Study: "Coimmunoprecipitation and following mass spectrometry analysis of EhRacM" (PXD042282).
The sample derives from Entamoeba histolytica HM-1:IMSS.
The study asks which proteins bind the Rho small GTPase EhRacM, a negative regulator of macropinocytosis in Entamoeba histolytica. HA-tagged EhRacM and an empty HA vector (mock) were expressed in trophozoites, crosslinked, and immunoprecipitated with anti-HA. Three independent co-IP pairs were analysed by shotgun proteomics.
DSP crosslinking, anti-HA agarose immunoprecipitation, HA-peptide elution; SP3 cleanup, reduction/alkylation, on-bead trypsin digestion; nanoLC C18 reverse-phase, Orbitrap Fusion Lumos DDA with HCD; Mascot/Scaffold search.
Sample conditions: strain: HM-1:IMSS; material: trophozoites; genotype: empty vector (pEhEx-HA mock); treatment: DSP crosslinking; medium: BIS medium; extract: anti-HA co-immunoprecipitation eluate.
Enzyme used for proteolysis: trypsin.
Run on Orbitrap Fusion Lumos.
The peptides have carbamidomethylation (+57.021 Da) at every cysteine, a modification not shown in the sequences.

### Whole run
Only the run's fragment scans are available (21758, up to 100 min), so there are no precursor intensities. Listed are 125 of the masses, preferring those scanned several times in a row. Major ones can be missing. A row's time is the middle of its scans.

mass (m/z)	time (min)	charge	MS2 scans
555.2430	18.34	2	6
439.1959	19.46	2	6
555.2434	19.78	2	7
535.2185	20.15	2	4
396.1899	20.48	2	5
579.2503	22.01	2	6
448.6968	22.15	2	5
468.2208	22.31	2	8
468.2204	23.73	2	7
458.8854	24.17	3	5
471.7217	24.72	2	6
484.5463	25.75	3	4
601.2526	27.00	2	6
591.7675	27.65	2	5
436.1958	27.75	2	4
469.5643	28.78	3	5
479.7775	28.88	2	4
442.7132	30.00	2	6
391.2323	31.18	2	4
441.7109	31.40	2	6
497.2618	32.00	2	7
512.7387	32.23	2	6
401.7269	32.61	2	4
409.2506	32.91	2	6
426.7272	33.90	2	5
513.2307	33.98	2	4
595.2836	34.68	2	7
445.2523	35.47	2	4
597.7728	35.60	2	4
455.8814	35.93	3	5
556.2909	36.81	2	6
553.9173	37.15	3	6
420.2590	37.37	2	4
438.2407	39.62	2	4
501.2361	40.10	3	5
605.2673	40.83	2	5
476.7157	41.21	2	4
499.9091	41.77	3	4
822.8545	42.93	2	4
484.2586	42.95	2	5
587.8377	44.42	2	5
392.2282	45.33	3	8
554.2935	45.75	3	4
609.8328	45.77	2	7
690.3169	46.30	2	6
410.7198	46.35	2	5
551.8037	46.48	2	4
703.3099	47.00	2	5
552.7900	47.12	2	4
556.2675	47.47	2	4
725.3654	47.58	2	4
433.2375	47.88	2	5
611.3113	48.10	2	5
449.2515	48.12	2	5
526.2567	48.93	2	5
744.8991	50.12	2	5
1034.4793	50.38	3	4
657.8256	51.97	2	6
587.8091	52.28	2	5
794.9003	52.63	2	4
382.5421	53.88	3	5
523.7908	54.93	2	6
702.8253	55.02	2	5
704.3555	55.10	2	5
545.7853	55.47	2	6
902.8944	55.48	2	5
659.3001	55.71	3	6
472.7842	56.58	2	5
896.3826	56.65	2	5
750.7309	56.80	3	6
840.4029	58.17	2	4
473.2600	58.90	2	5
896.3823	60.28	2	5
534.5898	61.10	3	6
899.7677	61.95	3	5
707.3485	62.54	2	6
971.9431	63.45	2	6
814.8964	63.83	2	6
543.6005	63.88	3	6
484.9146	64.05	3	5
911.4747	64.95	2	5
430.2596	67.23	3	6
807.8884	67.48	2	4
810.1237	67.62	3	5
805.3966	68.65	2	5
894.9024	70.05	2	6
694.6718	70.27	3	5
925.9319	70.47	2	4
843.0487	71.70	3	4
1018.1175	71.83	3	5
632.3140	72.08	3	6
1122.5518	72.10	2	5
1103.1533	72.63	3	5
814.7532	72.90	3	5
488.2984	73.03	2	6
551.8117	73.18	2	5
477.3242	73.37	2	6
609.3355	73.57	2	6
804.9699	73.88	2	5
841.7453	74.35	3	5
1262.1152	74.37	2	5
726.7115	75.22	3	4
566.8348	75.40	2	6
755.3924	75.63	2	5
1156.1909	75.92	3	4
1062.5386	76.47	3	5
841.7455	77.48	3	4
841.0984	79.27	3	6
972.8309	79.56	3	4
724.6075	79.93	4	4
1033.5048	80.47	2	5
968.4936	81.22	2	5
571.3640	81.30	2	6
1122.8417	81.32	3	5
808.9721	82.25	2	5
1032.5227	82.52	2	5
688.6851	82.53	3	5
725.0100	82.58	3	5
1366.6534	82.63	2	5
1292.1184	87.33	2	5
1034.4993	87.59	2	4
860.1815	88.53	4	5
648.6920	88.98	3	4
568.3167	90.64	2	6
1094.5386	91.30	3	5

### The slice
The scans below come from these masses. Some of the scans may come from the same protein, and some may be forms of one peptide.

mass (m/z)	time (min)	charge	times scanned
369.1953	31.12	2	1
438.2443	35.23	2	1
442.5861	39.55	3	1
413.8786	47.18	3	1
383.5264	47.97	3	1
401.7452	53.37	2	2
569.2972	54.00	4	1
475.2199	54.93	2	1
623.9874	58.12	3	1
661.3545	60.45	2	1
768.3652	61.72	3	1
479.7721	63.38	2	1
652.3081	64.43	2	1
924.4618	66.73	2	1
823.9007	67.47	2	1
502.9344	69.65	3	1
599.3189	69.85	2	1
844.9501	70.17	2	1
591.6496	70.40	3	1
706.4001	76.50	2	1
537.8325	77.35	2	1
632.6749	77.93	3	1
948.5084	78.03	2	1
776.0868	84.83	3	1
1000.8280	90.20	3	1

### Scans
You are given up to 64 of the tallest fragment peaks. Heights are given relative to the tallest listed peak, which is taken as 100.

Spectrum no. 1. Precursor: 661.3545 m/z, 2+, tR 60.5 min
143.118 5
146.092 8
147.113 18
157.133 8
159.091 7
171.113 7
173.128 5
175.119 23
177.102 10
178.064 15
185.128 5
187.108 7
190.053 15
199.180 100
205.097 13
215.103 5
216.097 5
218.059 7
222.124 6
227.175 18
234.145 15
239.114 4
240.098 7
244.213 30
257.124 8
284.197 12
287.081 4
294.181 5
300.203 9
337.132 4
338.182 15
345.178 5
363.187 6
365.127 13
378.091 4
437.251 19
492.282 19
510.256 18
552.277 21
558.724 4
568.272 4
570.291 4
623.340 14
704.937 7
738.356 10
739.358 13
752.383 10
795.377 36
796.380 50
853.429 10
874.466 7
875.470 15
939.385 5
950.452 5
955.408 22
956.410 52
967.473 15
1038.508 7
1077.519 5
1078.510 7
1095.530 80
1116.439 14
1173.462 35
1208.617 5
Plausible peptides:
1. LIGANTELFESK (confidence 0.99)
Marked peaks:
147.113 y1
199.180 a2
227.175 b2
234.145 y2
284.197 b3
345.178 y3-H2O
363.187 y3
510.256 y4
623.340 y5
752.383 y6
853.429 y7
950.452 y8-NH3
967.473 y8
1038.508 y9
1077.519 y10-H2O
1078.510 y10-NH3
1095.530 y10
1208.617 y11
Likely also present: FGCCGWDVYR (2+, m/z 660.27): y1 175.119, b2 205.097, y2 338.182, b3 365.127, y3 437.251, y4 552.277, y5 738.356, y6 795.377, y7 955.408

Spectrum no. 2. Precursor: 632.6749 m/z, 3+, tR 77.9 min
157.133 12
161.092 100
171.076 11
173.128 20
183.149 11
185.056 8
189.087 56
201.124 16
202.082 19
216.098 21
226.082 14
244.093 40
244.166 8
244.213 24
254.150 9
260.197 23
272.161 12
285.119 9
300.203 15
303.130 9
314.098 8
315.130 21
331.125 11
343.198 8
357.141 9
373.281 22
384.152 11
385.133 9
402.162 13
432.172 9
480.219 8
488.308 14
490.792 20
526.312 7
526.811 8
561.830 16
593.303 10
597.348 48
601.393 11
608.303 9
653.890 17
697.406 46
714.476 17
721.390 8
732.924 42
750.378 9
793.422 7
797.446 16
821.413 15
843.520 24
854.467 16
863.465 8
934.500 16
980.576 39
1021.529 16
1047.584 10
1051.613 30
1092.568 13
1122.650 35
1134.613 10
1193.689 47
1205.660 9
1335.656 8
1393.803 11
Plausible peptides:
1. TSNEASIAAAHEIIDLIK (confidence 0.99)
Marked peaks:
161.092 a2
171.076 b2-H2O
173.128 internal SI-CO
189.087 b2
201.124 internal SI
202.082 internal SN
216.098 internal NE-CO
226.082 internal NE-H2O
244.093 internal NE
254.150 internal ASI-H2O
260.197 y2
272.161 internal ASI
285.119 b3-H2O
303.130 b3
315.130 internal NEA
331.125 internal SNE
343.198 internal ASIA
373.281 y3
402.162 internal SNEA
432.172 b4
488.308 y4
490.792 y8^2
526.312 y9^2
526.811 y9^2 M+1
561.830 y10^2
597.348 y11^2
601.393 y5
653.890 y12^2
697.406 y13^2
714.476 y6
732.924 y14^2
797.446 y15^2
843.520 y7
854.467 y16^2
980.576 y8
1051.613 y9
1122.650 y10
1193.689 y11
1393.803 y13

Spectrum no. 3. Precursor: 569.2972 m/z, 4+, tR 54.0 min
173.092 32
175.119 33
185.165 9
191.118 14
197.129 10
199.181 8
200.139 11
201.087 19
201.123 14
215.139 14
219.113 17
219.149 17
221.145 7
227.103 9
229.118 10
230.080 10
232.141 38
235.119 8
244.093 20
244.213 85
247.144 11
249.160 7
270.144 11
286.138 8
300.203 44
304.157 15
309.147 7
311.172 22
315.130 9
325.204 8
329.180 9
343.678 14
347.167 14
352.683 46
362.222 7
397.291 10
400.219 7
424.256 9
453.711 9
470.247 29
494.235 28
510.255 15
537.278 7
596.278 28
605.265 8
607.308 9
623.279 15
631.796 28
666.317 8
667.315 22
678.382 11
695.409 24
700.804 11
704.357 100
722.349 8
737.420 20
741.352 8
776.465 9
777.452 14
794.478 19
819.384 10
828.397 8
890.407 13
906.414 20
Plausible peptides:
1. QVKPEIVFAAGDLSDPHGTHR (confidence 0.99)
Marked peaks:
175.119 y1
191.118 internal FA-CO
200.139 a2
201.123 internal LS
219.113 internal FA
219.149 internal VF-CO
227.103 internal PE
229.118 internal DL
235.119 internal PH
244.093 internal AGD
247.144 internal VF
286.138 internal GDL
304.157 y5^2
315.130 internal AAGD
343.678 y6-H2O^2
352.683 y6^2
453.711 y8^2
470.247 y4
494.235 y14^3
510.255 y9^2
537.278 y20^4
596.278 y11^2
607.308 y5
623.279 y12-NH3^2
631.796 y12^2
667.315 y13^2
678.382 b6-NH3
695.409 b6
704.357 y6
776.465 b7-H2O
777.452 b7-NH3
794.478 b7
819.384 y7
906.414 y8

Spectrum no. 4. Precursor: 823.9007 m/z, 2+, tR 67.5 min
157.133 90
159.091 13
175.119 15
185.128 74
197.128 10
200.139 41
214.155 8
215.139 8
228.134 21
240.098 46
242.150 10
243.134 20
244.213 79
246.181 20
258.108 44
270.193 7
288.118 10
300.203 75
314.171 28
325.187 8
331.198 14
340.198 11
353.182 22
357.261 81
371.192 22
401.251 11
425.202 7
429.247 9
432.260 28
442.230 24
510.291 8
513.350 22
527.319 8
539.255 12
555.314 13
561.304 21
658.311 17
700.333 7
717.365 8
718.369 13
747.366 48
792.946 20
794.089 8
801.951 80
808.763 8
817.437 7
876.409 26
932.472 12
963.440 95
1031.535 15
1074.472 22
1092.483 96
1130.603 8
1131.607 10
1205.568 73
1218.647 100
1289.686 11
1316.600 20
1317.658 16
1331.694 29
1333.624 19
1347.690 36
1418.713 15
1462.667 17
Plausible peptides:
1. ALEQLESEGEEWVK (confidence 0.99)
Marked peaks:
157.133 a2
159.091 W immonium
185.128 b2
214.155 internal QL-CO
215.139 internal LE-CO
240.098 internal EQ-H2O
242.150 internal QL
243.134 internal LE
246.181 y2
258.108 internal EQ
314.171 b3
353.182 internal LEQ-H2O
371.192 internal LEQ
425.202 b4-NH3
432.260 y3
442.230 b4
527.319 a5
555.314 b5
561.304 y4
658.311 y11-H2O^2
747.366 y6
876.409 y7
963.440 y8
1074.472 y9-H2O
1092.483 y9
1205.568 y10
1316.600 y11-NH3
1333.624 y11
1462.667 y12

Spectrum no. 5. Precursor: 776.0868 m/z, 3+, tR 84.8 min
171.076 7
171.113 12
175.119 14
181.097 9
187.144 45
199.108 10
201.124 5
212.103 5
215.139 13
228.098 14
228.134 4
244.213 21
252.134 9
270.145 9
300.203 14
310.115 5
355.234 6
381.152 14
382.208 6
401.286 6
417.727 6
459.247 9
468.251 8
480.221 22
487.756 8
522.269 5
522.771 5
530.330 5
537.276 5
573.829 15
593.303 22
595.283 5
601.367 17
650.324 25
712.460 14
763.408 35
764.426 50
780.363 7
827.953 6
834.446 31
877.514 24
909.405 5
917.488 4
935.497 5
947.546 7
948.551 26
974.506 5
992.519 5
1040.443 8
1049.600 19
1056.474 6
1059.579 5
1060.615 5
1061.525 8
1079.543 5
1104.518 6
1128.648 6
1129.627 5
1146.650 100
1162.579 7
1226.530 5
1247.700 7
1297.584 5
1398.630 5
Plausible peptides:
1. N[Deamidated]GHAVLGLATGSTPTAIYAELIR (confidence 0.95)
Marked peaks:
171.113 internal AV
175.119 y1
181.097 internal TP-H2O
199.108 internal TP
252.134 internal PTA-H2O
270.145 internal PTA
310.115 b3
355.234 internal LGLA
381.152 b4
382.208 b8^2
401.286 y3
417.727 b9^2
459.247 b10-H2O^2
468.251 b10^2
480.221 b5
487.756 b11-H2O^2
530.330 y4
573.829 y10^2
593.303 b6
601.367 y5
650.324 b7
763.408 b8
764.426 y6
834.446 b9
877.514 y7
917.488 b10-H2O
935.497 b10
948.551 y8
974.506 b11-H2O
992.519 b11
1049.600 y9
1079.543 b12
1128.648 y10-H2O
1129.627 y10-NH3
1146.650 y10
1162.579 b13-H2O
1247.700 y11

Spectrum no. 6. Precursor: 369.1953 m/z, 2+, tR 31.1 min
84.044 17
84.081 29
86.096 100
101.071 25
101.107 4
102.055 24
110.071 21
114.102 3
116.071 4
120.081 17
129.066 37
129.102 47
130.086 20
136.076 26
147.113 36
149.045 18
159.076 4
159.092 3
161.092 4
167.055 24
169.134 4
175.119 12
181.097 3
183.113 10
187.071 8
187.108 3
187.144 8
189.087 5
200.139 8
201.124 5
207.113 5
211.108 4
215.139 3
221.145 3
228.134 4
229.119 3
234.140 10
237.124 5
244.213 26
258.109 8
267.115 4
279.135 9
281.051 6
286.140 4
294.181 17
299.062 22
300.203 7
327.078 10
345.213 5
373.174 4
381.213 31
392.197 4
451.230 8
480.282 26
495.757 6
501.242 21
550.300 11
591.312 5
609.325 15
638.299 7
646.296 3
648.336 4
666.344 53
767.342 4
Plausible peptides:
1. AGEVSFK (confidence 0.99)
Marked peaks:
84.044 E-H2O immonium
84.081 K-NH3 immonium
101.071 a2
101.107 K immonium
102.055 E immonium
120.081 F immonium
129.066 b2
129.102 y1-H2O
130.086 y1-NH3
147.113 y1
258.109 b3
286.140 internal GEV
294.181 y2
373.174 internal GEVS
381.213 y3
480.282 y4
591.312 y5-H2O
609.325 y5
648.336 y6-H2O
666.344 y6

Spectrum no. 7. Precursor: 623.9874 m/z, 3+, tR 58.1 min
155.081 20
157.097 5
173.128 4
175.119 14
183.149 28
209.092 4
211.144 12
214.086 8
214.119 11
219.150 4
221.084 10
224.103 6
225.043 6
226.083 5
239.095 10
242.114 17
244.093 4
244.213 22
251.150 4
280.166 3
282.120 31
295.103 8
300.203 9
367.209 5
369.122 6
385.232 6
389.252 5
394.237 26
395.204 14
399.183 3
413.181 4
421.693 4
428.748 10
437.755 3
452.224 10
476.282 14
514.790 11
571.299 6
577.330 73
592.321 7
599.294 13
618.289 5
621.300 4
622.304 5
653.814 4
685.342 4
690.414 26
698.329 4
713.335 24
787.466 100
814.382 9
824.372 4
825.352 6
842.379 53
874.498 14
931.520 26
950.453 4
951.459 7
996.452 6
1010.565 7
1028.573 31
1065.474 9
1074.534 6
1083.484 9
Plausible peptides:
1. SGHIGFNEPGSPITSITR (confidence 0.99)
Marked peaks:
155.081 internal PG
175.119 y1
183.149 internal PI-CO
211.144 internal PI
224.103 internal PGS-H2O
226.083 internal NE-H2O
242.114 internal PGS
244.093 internal NE
251.150 internal HI
280.166 y5-H2O^2
282.120 b3
367.209 a4
385.232 y7-H2O^2
389.252 y3
394.237 y7^2
395.204 b4
413.181 b8-NH3^2
421.693 b8^2
428.748 y8-H2O^2
437.755 y8^2
452.224 b5
476.282 y4
514.790 y10^2
571.299 a6
577.330 y5
599.294 b6
685.342 a7
690.414 y6
713.335 b7
787.466 y7
814.382 a8
824.372 b8-H2O
825.352 b8-NH3
842.379 b8
874.498 y8
931.520 y9
996.452 b10
1010.565 y10-H2O
1028.573 y10
1065.474 b11-H2O
1083.484 b11

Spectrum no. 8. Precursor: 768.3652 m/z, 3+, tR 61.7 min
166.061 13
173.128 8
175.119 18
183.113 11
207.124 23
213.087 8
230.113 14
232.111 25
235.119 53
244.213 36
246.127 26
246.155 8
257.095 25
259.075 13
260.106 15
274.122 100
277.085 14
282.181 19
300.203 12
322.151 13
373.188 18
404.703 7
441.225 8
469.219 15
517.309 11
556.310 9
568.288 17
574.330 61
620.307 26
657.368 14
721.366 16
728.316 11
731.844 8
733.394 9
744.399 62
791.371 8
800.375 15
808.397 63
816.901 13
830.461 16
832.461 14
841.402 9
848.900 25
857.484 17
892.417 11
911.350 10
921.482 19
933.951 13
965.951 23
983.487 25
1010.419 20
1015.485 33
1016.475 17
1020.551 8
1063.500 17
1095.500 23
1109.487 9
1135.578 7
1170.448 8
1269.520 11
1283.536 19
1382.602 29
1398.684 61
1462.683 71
Plausible peptides:
1. ICVFSPHPDDDVISM[Oxidation]GGTIAR (confidence 0.99)
Marked peaks:
175.119 y1
207.124 internal PH-CO
213.087 internal PD
232.111 internal CV-CO
235.119 internal PH
246.127 a2
246.155 y2
260.106 internal CV
274.122 b2
322.151 internal SPH
373.188 b3
404.703 y8^2
469.219 internal FSPH
517.309 y5
568.288 y11^2
574.330 y6
657.368 y7-CH4SO
721.366 y7
731.844 y14^2
744.399 y8-CH4SO
791.371 y8-NH3
800.375 y15^2
808.397 y8
816.901 y16-CH4SO^2
841.402 b7
848.900 y16^2
857.484 y9-CH4SO
892.417 y17^2
921.482 y9
933.951 y18-CH4SO^2
965.951 y18^2
983.487 y19-CH4SO^2
1015.485 y19^2
1020.551 y10
1063.500 y20-CH4SO^2
1095.500 y20^2
1135.578 y11
1283.536 b11
1382.602 b12
1398.684 y14-CH4SO
1462.683 y14

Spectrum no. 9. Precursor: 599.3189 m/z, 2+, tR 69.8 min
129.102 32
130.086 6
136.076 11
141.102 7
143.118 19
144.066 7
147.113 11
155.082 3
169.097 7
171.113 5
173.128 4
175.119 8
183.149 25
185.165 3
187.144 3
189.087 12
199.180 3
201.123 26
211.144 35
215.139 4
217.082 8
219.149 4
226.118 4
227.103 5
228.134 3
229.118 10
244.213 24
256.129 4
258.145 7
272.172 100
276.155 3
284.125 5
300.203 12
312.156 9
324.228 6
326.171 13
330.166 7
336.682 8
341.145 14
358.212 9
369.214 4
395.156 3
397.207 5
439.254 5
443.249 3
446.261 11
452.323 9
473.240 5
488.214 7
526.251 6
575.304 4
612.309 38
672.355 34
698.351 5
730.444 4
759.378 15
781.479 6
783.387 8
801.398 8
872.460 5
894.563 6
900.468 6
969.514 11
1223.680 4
Plausible peptides:
1. DLPLFPGADPR (confidence 0.99)
Marked peaks:
175.119 y1
201.123 a2
226.118 internal PGA
229.118 b2
272.172 y2
284.125 internal ADP
324.228 internal LPL
326.171 b3
341.145 internal PGAD
358.212 internal PLF
439.254 b4
612.309 y6
759.378 y7
872.460 y8
969.514 y9

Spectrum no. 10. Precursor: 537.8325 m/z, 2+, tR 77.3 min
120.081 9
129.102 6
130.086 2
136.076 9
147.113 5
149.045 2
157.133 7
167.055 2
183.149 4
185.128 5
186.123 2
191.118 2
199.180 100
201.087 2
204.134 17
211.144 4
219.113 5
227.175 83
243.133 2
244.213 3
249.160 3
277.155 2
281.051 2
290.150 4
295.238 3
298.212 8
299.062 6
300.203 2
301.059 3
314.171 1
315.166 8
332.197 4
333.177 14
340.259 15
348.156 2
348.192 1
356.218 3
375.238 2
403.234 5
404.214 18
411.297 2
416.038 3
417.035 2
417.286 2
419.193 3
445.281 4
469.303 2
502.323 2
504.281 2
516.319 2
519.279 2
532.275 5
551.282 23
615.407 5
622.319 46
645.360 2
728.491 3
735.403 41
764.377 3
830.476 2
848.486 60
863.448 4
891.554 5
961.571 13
Plausible peptides:
1. ILLLAFAEGK (confidence 0.99)
Marked peaks:
120.081 F immonium
129.102 y1-H2O
130.086 y1-NH3
147.113 y1
157.133 internal LA-CO
185.128 internal LA
186.123 y2-H2O
191.118 internal AF-CO
199.180 a2
201.087 internal AE
204.134 y2
219.113 internal AF
227.175 b2
290.150 internal AFA
298.212 internal LLA
315.166 y3-H2O
332.197 internal LAF
333.177 y3
340.259 b3
348.156 internal FAE
403.234 internal LAFA
404.214 y4
411.297 internal LLLA
419.193 internal AFAE
445.281 internal LLAF
551.282 y5
622.319 y6
735.403 y7
830.476 y8-H2O
848.486 y8
961.571 y9

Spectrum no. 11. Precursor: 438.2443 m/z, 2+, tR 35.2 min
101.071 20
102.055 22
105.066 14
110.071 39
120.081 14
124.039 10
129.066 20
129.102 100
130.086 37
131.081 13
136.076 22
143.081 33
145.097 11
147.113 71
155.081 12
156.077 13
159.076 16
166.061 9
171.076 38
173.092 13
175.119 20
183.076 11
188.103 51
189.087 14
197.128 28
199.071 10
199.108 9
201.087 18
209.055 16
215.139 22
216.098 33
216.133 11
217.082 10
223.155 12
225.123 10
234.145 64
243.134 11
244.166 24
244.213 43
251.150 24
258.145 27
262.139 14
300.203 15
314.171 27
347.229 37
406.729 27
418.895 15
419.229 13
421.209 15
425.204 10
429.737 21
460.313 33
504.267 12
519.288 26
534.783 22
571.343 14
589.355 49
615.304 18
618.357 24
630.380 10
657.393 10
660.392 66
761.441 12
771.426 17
Plausible peptides:
1. NTAELLSK (confidence 0.99)
Marked peaks:
102.055 E immonium
129.102 y1-H2O
130.086 y1-NH3
147.113 y1
188.103 a2
199.071 b2-NH3
216.098 b2
216.133 y2-H2O
234.145 y2
314.171 internal AEL
347.229 y3
429.737 p-NH3^2
460.313 y4
571.343 y5-H2O
589.355 y5
660.392 y6
761.441 y7

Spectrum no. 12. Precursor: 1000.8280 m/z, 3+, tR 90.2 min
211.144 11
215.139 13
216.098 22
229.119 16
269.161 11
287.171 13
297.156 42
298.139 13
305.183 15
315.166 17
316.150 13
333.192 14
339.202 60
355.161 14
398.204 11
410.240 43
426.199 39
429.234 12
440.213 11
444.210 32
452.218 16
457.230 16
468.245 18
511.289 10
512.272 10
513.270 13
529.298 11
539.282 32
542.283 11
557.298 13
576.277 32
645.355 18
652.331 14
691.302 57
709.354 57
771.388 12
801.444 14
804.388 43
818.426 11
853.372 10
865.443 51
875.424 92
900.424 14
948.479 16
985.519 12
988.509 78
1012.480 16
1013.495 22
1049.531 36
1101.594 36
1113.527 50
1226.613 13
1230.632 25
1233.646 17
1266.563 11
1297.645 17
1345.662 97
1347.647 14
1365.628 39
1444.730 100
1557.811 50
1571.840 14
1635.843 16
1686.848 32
Plausible peptides:
1. LDASGDFFGLENVPLQAITM[Oxidation]GVGSIM[Oxidation]SAK (confidence 0.98)
Marked peaks:
229.119 b2
287.171 y3-H2O
305.183 y3
339.202 internal PLQ
410.240 internal PLQA
426.199 b5-H2O
440.213 internal ENVP
444.210 b5
452.218 y4
645.355 y7-CH4SO
652.331 y6
709.354 y7
801.444 y9-CH4SO
818.426 y16^2
853.372 b8
865.443 y9
948.479 y10-CH4SO
1012.480 y10
1049.531 y11-CH4SO
1113.527 y11
1226.613 y12
1233.646 y13-CH4SO
1266.563 b12
1297.645 y13
1365.628 b13
1571.840 y16-CH4SO
1635.843 y16
Likely also present: GASVEIVDEILALDNEWK (2+, m/z 1001.01): b3 216.098, b4 315.166, y2 333.192, y4 576.277, y5 691.302, b8 771.388, y6 804.388, y7 875.424, y8 988.509, y9 1101.594, y10 1230.632, y11 1345.662, y12 1444.730, y13 1557.811, y14 1686.848

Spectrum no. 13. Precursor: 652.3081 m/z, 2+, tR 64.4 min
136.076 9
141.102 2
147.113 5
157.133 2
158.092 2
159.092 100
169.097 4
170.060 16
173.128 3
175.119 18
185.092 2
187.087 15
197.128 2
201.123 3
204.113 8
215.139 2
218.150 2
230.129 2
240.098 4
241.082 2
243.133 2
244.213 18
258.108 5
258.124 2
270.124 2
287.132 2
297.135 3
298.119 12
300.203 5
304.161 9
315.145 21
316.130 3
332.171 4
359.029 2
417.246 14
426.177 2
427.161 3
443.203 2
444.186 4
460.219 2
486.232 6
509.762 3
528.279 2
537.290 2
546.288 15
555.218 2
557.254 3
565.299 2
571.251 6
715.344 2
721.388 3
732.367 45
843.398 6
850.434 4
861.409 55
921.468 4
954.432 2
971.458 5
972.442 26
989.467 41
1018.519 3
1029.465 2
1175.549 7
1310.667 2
Plausible peptides:
1. GAWQEWEIER (confidence 0.99)
Marked peaks:
158.092 y1-NH3
159.092 W immonium
175.119 y1
215.139 internal EI-CO
230.129 internal AW-CO
240.098 internal QE-H2O
243.133 internal EI
258.108 internal QE
258.124 internal AW
287.132 y2-NH3
297.135 b3-H2O
298.119 internal EW-H2O
304.161 y2
315.145 b3
316.130 internal EW
417.246 y3
426.177 b4-NH3
443.203 b4
444.186 internal WQE
486.232 y7-H2O^2
528.279 y4-H2O
546.288 y4
555.218 b5-NH3
715.344 y5-NH3
732.367 y5
843.398 y6-H2O
861.409 y6
971.458 y7-H2O
972.442 y7-NH3
989.467 y7
1175.549 y8

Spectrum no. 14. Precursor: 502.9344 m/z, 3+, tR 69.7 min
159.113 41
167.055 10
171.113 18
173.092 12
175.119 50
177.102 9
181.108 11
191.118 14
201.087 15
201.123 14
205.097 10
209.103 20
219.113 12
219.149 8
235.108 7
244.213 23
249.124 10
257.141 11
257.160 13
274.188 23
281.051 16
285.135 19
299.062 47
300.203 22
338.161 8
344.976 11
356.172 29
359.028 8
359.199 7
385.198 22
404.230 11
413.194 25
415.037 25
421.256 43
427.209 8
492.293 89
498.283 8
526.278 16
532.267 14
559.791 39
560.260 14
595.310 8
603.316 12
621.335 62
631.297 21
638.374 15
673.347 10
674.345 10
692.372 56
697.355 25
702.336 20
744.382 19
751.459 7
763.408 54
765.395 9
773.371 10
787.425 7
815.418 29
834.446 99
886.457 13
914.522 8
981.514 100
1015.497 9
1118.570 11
Plausible peptides:
1. LGFAHFAAAEAFVR (confidence 0.99)
Marked peaks:
171.113 b2
173.092 internal AE-CO
175.119 y1
177.102 internal GF-CO
181.108 internal AH-CO
191.118 internal FA-CO
201.087 internal AE
205.097 internal GF
209.103 internal AH
219.113 internal FA
257.141 internal HF-CO
257.160 y2-NH3
274.188 y2
285.135 internal HF
356.172 internal FAH
404.230 y3-NH3
413.194 internal GFAH
421.256 y3
427.209 internal AHFA
492.293 y4
498.283 a5
526.278 b5
559.791 y10^2
595.310 y11^2
621.335 y5
673.347 b6
692.372 y6
697.355 y13^2
744.382 b7
763.408 y7
787.425 a8
815.418 b8
834.446 y8
886.457 b9
981.514 y9
1015.497 b10
1118.570 y10

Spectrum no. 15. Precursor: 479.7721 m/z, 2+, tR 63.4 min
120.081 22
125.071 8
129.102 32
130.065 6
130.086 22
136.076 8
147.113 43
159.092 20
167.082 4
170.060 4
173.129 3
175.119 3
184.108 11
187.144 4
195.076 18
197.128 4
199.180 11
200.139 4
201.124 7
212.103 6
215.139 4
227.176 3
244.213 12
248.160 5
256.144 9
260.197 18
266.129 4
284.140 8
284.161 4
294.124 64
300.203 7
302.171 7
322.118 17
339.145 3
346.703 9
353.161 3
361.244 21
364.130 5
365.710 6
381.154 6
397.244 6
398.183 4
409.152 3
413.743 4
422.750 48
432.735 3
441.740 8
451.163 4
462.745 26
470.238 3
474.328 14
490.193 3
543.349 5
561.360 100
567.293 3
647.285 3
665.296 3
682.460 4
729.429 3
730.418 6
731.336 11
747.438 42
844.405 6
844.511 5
Plausible peptides:
1. NPWSLTLK (confidence 0.99)
Marked peaks:
129.102 y1-H2O
130.086 y1-NH3
147.113 y1
159.092 W immonium
173.129 internal SL-CO
184.108 a2
187.144 internal LT-CO
195.076 b2-NH3
197.128 internal LT-H2O
201.124 internal SL
212.103 b2
215.139 internal LT
256.144 internal PW-CO
260.197 y2
284.140 internal PW
284.161 internal SLT-H2O
302.171 internal SLT
361.244 y3
365.710 y6-NH3^2
381.154 b3-NH3
398.183 b3
413.743 y7-H2O^2
422.750 y7^2
474.328 y4
543.349 y5-H2O
561.360 y5
729.429 y6-H2O
730.418 y6-NH3
747.438 y6

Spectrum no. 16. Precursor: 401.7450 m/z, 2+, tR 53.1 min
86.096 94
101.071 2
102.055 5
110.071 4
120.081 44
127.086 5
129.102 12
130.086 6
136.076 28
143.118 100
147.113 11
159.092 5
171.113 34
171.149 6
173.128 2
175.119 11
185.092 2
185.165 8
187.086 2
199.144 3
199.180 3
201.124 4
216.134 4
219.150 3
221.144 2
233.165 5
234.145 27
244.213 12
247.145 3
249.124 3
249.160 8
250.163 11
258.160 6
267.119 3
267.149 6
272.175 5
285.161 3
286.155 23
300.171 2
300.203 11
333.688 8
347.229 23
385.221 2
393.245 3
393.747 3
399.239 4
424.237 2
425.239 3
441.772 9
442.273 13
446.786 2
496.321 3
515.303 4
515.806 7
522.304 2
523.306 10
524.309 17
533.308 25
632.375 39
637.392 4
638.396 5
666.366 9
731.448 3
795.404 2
Plausible peptides:
1. AVVWLSK (confidence 0.99)
Marked peaks:
86.096 L/I immonium
129.102 y1-H2O
130.086 y1-NH3
143.118 a2
147.113 y1
159.092 W immonium
171.113 b2
171.149 internal VV-CO
173.128 internal LS-CO
199.144 internal VV
201.124 internal LS
216.134 y2-H2O
234.145 y2
258.160 internal VW-CO
272.175 internal WL-CO
286.155 internal VW
300.171 internal WL
347.229 y3
385.221 internal VVW
399.239 internal VWL
533.308 y4
632.375 y5
731.448 y6

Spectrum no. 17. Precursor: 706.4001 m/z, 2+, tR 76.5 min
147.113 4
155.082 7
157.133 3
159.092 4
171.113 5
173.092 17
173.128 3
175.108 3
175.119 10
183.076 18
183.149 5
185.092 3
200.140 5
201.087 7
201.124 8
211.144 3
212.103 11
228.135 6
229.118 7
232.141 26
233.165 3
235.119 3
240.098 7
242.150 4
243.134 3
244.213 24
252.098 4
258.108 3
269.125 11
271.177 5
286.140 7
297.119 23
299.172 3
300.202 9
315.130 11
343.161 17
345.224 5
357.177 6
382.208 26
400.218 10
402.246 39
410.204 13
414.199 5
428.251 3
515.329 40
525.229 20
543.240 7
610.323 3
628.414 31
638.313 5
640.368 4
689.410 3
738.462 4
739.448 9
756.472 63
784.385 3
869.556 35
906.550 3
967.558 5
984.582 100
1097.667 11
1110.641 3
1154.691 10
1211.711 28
Plausible peptides:
1. EAGGIDIQILGIGR (confidence 0.99)
Marked peaks:
171.113 internal GI
173.092 a2
175.119 y1
183.076 b2-H2O
201.087 b2
201.124 internal ID-CO
228.135 internal GGI
229.118 internal ID
232.141 y2
240.098 b3-H2O
242.150 internal IQ
258.108 b3
286.140 internal GID
297.119 b4-H2O
299.172 internal AGGI
315.130 b4
343.161 internal GGID
345.224 y3
357.177 internal DIQ
402.246 y4
410.204 b5-H2O
515.329 y5
525.229 b6-H2O
543.240 b6
628.414 y6
638.313 b7-H2O
739.448 y7-NH3
756.472 y7
784.385 b8
869.556 y8
967.558 y9-NH3
984.582 y9
1097.667 y10
1154.691 y11
1211.711 y12

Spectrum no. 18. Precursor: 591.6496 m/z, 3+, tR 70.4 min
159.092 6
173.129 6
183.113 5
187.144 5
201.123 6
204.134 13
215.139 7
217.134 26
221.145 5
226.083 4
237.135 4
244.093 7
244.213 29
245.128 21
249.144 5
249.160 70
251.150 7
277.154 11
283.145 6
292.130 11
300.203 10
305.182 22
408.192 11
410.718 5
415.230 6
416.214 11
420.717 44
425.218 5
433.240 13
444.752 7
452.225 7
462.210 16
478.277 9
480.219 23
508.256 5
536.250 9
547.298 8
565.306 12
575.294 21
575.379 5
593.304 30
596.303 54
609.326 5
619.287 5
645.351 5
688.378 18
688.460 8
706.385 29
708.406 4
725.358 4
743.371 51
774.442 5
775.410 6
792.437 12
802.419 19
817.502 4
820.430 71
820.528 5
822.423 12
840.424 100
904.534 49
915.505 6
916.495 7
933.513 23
Plausible peptides:
1. ENVHLLNLPFYQTGK (confidence 0.99)
Marked peaks:
204.134 y2
217.134 internal PF-CO
226.083 b2-H2O
237.135 internal VH
244.093 b2
245.128 internal PF
251.150 internal HL
292.130 internal YQ
305.182 y3
408.192 internal PFY
410.718 b7^2
415.230 y4-H2O
416.214 y4-NH3
420.717 y7^2
433.240 y4
452.225 a4
462.210 b4-H2O
478.277 internal HLLN
480.219 b4
536.250 internal PFYQ
565.306 a5
575.294 b5-H2O
593.304 b5
596.303 y5
688.378 b6-H2O
706.385 b6
725.358 y6-H2O
743.371 y6
792.437 a7
802.419 b7-H2O
820.430 b7
840.424 y7
915.505 b8-H2O
916.495 b8-NH3
933.513 b8
Likely also present: YISEITTLLK (2+, m/z 590.85): b2 277.154, y5 575.379, y6 688.460, y7 817.502, y8 904.534

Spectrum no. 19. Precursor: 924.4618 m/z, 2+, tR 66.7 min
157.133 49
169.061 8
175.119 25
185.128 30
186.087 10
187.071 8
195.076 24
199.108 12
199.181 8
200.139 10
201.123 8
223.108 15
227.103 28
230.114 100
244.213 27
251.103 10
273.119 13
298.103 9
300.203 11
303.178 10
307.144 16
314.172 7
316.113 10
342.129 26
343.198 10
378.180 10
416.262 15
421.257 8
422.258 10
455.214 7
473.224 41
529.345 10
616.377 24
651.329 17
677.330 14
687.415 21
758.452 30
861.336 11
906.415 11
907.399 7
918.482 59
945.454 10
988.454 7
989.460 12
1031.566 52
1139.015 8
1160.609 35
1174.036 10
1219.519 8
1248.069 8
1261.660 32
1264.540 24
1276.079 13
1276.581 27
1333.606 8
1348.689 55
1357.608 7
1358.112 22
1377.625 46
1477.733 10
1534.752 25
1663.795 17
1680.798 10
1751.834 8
Plausible peptides:
1. AIEGESTELCAASLLQR (confidence 0.99)
Marked peaks:
157.133 a2
169.061 internal EG-H2O
175.119 y1
185.128 b2
187.071 internal EG
201.123 internal SL
230.114 internal AAS
298.103 internal EGE-H2O
303.178 y2
314.172 b3
316.113 internal EGE
343.198 internal AASL
416.262 y3
529.345 y4
616.377 y5
687.415 y6
758.452 y7
918.482 y8
1031.566 y9
1160.609 y10
1261.660 y11
1348.689 y12
1477.733 y13
1534.752 y14
1663.795 y15

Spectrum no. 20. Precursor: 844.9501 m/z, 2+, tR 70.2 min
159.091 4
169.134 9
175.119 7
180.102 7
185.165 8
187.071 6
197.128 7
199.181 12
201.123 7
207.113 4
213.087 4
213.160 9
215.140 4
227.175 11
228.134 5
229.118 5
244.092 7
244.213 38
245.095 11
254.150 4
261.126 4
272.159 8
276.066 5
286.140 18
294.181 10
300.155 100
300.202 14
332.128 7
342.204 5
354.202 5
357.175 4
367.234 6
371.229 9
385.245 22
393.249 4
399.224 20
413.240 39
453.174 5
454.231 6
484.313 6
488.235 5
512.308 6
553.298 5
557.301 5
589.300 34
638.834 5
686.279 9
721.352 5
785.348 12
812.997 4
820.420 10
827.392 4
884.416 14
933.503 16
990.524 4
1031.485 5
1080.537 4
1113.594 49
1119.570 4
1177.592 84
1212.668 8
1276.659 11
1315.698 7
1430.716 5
Plausible peptides:
1. ADLIVPM[Oxidation]SPQEVVFK (confidence 0.99)
Marked peaks:
169.134 internal VP-CO
185.165 internal IV-CO
187.071 b2
197.128 internal VP
199.181 internal LI-CO
201.123 internal DL-CO
213.160 internal IV
227.175 internal LI
229.118 internal DL
245.095 internal PM[Oxidation]
272.159 a3
294.181 y2
300.155 b3
332.128 internal PM[Oxidation]S
342.204 internal DLI
357.175 internal QEV
385.245 a4
393.249 y3
413.240 b4
454.231 internal PQEV
484.313 a5
512.308 b5
553.298 internal PQEVV
557.301 y10-CH4SO^2
589.300 y10^2
638.834 y11^2
686.279 internal PM[Oxidation]SPQE
933.503 y8
1080.537 y9
1113.594 y10-CH4SO
1177.592 y10
1212.668 y11-CH4SO
1276.659 y11

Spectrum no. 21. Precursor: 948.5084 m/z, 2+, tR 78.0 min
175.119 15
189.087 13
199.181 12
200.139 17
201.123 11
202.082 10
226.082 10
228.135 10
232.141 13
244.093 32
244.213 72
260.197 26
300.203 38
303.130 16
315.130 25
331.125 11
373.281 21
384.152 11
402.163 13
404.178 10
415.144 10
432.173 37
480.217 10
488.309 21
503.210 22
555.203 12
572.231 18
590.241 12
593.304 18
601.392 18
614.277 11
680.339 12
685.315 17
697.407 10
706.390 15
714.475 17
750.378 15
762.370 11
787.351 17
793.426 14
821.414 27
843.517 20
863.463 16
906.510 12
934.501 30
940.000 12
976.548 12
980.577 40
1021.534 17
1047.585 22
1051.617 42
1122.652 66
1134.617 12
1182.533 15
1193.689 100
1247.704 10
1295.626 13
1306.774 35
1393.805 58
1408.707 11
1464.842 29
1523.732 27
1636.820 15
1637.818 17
The same neutral mass as scan 2, at another charge and at about the same time. Shared peaks include that scan's y6, y7, y8, y9, y10, y11, y13 and y13^2.
Plausible peptides:
1. TSNEASIAAAHEIIDLIK (confidence 0.99)
Marked peaks:
189.087 b2
201.123 internal SI
202.082 internal SN
226.082 internal NE-H2O
244.093 internal NE
260.197 y2
303.130 b3
315.130 internal NEA
331.125 internal SNE
373.281 y3
402.163 internal SNEA
404.178 a4
415.144 b4-NH3
432.173 b4
488.309 y4
503.210 b5
572.231 b6-H2O
590.241 b6
601.392 y5
685.315 b7-H2O
697.407 y13^2
714.475 y6
762.370 b15^2
843.517 y7
940.000 p-NH3^2
980.577 y8
1051.617 y9
1122.652 y10
1182.533 b12
1193.689 y11
1295.626 b13
1306.774 y12
1393.805 y13
1408.707 b14
1464.842 y14
1523.732 b15
1636.820 b16
1637.818 b16 M+1

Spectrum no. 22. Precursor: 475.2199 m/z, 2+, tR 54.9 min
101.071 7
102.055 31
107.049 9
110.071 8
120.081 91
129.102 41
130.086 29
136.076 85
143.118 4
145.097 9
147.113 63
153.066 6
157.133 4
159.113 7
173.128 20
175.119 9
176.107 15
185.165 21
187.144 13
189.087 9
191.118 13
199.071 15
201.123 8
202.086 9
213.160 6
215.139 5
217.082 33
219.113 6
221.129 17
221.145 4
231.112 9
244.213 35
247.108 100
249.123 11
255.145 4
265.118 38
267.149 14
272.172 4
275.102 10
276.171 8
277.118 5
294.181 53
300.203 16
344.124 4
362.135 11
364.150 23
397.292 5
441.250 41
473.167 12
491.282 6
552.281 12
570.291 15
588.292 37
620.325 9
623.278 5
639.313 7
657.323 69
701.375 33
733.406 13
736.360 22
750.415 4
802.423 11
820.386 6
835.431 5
Plausible peptides:
1. EYSEFFK (confidence 0.99)
Marked peaks:
102.055 a1
120.081 F immonium
129.102 y1-H2O
130.086 y1-NH3
136.076 Y immonium
147.113 y1
189.087 internal SE-CO
199.071 internal SE-H2O
217.082 internal SE
249.123 internal EF-CO
265.118 a2
275.102 b2-H2O
276.171 y2-H2O
277.118 internal EF
294.181 y2
362.135 b3-H2O
364.150 internal SEF
441.250 y3
552.281 y4-H2O
570.291 y4
639.313 y5-H2O
657.323 y5
820.386 y6

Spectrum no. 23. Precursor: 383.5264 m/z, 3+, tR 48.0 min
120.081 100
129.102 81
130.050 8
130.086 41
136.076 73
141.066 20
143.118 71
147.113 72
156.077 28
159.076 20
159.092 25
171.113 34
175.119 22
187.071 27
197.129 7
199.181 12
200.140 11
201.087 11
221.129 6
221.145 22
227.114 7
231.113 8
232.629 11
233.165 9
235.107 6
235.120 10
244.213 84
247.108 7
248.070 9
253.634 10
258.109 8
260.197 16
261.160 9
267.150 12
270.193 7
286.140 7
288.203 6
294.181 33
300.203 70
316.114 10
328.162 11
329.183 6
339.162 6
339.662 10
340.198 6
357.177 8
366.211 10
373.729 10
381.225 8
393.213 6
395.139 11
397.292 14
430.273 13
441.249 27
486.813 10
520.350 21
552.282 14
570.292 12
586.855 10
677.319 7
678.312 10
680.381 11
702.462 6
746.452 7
Against scan 22, the neutral mass is about 199.13 Da heavier. The peaks in common include scan 22's y1, y2, y3 and y4.
Plausible peptides:
1. AKEYSEFFK (confidence 0.99)
Marked peaks:
120.081 F immonium
129.102 y1-H2O
130.086 y1-NH3
136.076 Y immonium
147.113 y1
200.140 b2
221.129 y3^2
294.181 y2
329.183 b3
441.249 y3
552.282 y4-H2O
570.292 y4

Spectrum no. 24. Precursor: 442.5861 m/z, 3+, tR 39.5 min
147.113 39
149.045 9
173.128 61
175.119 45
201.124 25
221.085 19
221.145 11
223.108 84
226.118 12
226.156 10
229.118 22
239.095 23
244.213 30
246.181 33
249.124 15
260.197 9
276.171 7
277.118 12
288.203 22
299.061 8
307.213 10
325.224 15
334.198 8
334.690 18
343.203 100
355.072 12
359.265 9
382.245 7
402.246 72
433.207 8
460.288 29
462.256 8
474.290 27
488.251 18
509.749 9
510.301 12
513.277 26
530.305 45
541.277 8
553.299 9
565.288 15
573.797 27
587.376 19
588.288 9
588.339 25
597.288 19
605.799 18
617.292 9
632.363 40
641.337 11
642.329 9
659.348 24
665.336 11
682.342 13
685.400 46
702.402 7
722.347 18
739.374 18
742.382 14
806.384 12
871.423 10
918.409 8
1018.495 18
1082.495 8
Plausible peptides:
1. KPVGQNDIDIVK (confidence 0.99)
Marked peaks:
147.113 y1
226.156 b2
246.181 y2
307.213 b3-H2O
325.224 b3
359.265 y3
382.245 b4
474.290 y4
510.301 b5
587.376 y5
702.402 y6
722.347 b7-NH3
739.374 b7

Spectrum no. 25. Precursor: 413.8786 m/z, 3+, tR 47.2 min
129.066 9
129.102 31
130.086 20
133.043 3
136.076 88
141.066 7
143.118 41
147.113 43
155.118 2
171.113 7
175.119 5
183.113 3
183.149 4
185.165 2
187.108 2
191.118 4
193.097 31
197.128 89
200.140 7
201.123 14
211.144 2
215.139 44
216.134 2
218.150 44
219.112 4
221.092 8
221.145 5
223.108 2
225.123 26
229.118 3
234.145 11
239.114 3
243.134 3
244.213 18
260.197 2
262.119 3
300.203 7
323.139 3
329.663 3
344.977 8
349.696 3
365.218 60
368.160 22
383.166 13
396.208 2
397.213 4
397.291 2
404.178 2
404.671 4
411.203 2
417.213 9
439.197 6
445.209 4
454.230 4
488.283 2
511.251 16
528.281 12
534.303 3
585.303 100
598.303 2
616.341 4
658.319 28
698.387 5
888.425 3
Plausible peptides:
1. LTHFACLYSK (confidence 0.98)
Marked peaks:
129.102 y1-H2O
130.086 y1-NH3
133.043 C(cam) immonium
136.076 Y immonium
147.113 y1
197.128 b2-H2O
215.139 b2
216.134 y2-H2O
234.145 y2
397.213 y3
888.425 y7
Likely also present: ELGYFAK (2+, m/z 414.22): y2 218.150, b2 243.134, y3 365.218, y4 528.281, y5 585.303, y6 698.387

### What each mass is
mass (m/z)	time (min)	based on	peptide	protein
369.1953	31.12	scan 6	AGEVSFK	Glucosamine-6-phosphate isomerase, putative (C4LZK9)
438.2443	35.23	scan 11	NTAELLSK	Glucosamine-6-phosphate isomerase, putative (C4LZK9)
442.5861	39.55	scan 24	KPVGQNDIDIVK	Glucosamine-6-phosphate isomerase, putative (C4LZK9)
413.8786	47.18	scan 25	LTHFACLYSK	Glucosamine-6-phosphate isomerase, putative (C4LZK9)
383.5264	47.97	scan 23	AKEYSEFFK	Glucosamine-6-phosphate isomerase, putative (C4LZK9)
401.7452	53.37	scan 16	AVVWLSK	Glucosamine-6-phosphate isomerase, putative (C4LZK9)
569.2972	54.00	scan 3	QVKPEIVFAAGDLSDPHGTHR	Glucosamine-6-phosphate isomerase, putative (C4LZK9)
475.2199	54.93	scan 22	EYSEFFK	Glucosamine-6-phosphate isomerase, putative (C4LZK9)
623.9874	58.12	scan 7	SGHIGFNEPGSPITSITR	Glucosamine-6-phosphate isomerase, putative (C4LZK9)
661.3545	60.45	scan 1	LIGANTELFESK	Glucosamine-6-phosphate isomerase, putative (C4LZK9)
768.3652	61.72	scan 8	ICVFSPHPDDDVISM[Oxidation]GGTIAR	Glucosamine-6-phosphate isomerase, putative (C4LZK9)
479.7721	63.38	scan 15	NPWSLTLK	Glucosamine-6-phosphate isomerase, putative (C4LZK9)
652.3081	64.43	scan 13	GAWQEWEIER	Glucosamine-6-phosphate isomerase, putative (C4LZK9)
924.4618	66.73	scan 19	AIEGESTELCAASLLQR	Glucosamine-6-phosphate isomerase, putative (C4LZK9)
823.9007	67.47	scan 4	ALEQLESEGEEWVK	Glucosamine-6-phosphate isomerase, putative (C4LZK9)
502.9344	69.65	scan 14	LGFAHFAAAEAFVR	Glucosamine-6-phosphate isomerase, putative (C4LZK9)
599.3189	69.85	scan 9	DLPLFPGADPR	Glucosamine-6-phosphate isomerase, putative (C4LZK9)
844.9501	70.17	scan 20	ADLIVPM[Oxidation]SPQEVVFK	Glucosamine-6-phosphate isomerase, putative (C4LZK9)
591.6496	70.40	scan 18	ENVHLLNLPFYQTGK	Glucosamine-6-phosphate isomerase, putative (C4LZK9)
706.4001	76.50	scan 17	EAGGIDIQILGIGR	Glucosamine-6-phosphate isomerase, putative (C4LZK9)
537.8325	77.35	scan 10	ILLLAFAEGK	Glucosamine-6-phosphate isomerase, putative (C4LZK9)
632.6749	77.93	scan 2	TSNEASIAAAHEIIDLIK	Glucosamine-6-phosphate isomerase, putative (C4LZK9)
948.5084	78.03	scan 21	TSNEASIAAAHEIIDLIK	Glucosamine-6-phosphate isomerase, putative (C4LZK9)
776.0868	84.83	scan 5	N[Deamidated]GHAVLGLATGSTPTAIYAELIR	Glucosamine-6-phosphate isomerase, putative (C4LZK9)
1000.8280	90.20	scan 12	LDASGDFFGLENVPLQAITM[Oxidation]GVGSIM[Oxidation]SAK	Glucosamine-6-phosphate isomerase, putative (C4LZK9)

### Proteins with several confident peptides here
- Scans 1, 2, 3, 4, 5, 6, 7, 8, 9, 10, 11, 12, 13, 14, 15, 16, 17, 18, 19, 20, 21, 22, 23, 24 and 25: 24 peptides of Glucosamine-6-phosphate isomerase, putative (EHI_174640, C4LZK9). These scans cover residues 31-48, 51-73, 77-83, 148-179, 189-217, 219-228, 235-251, 272-279, 295-301, 385-405, 433-463, 501-515, 519-530, 535-555, 564-577, 586-610, 622-632 and 644-665 of its 672 residues.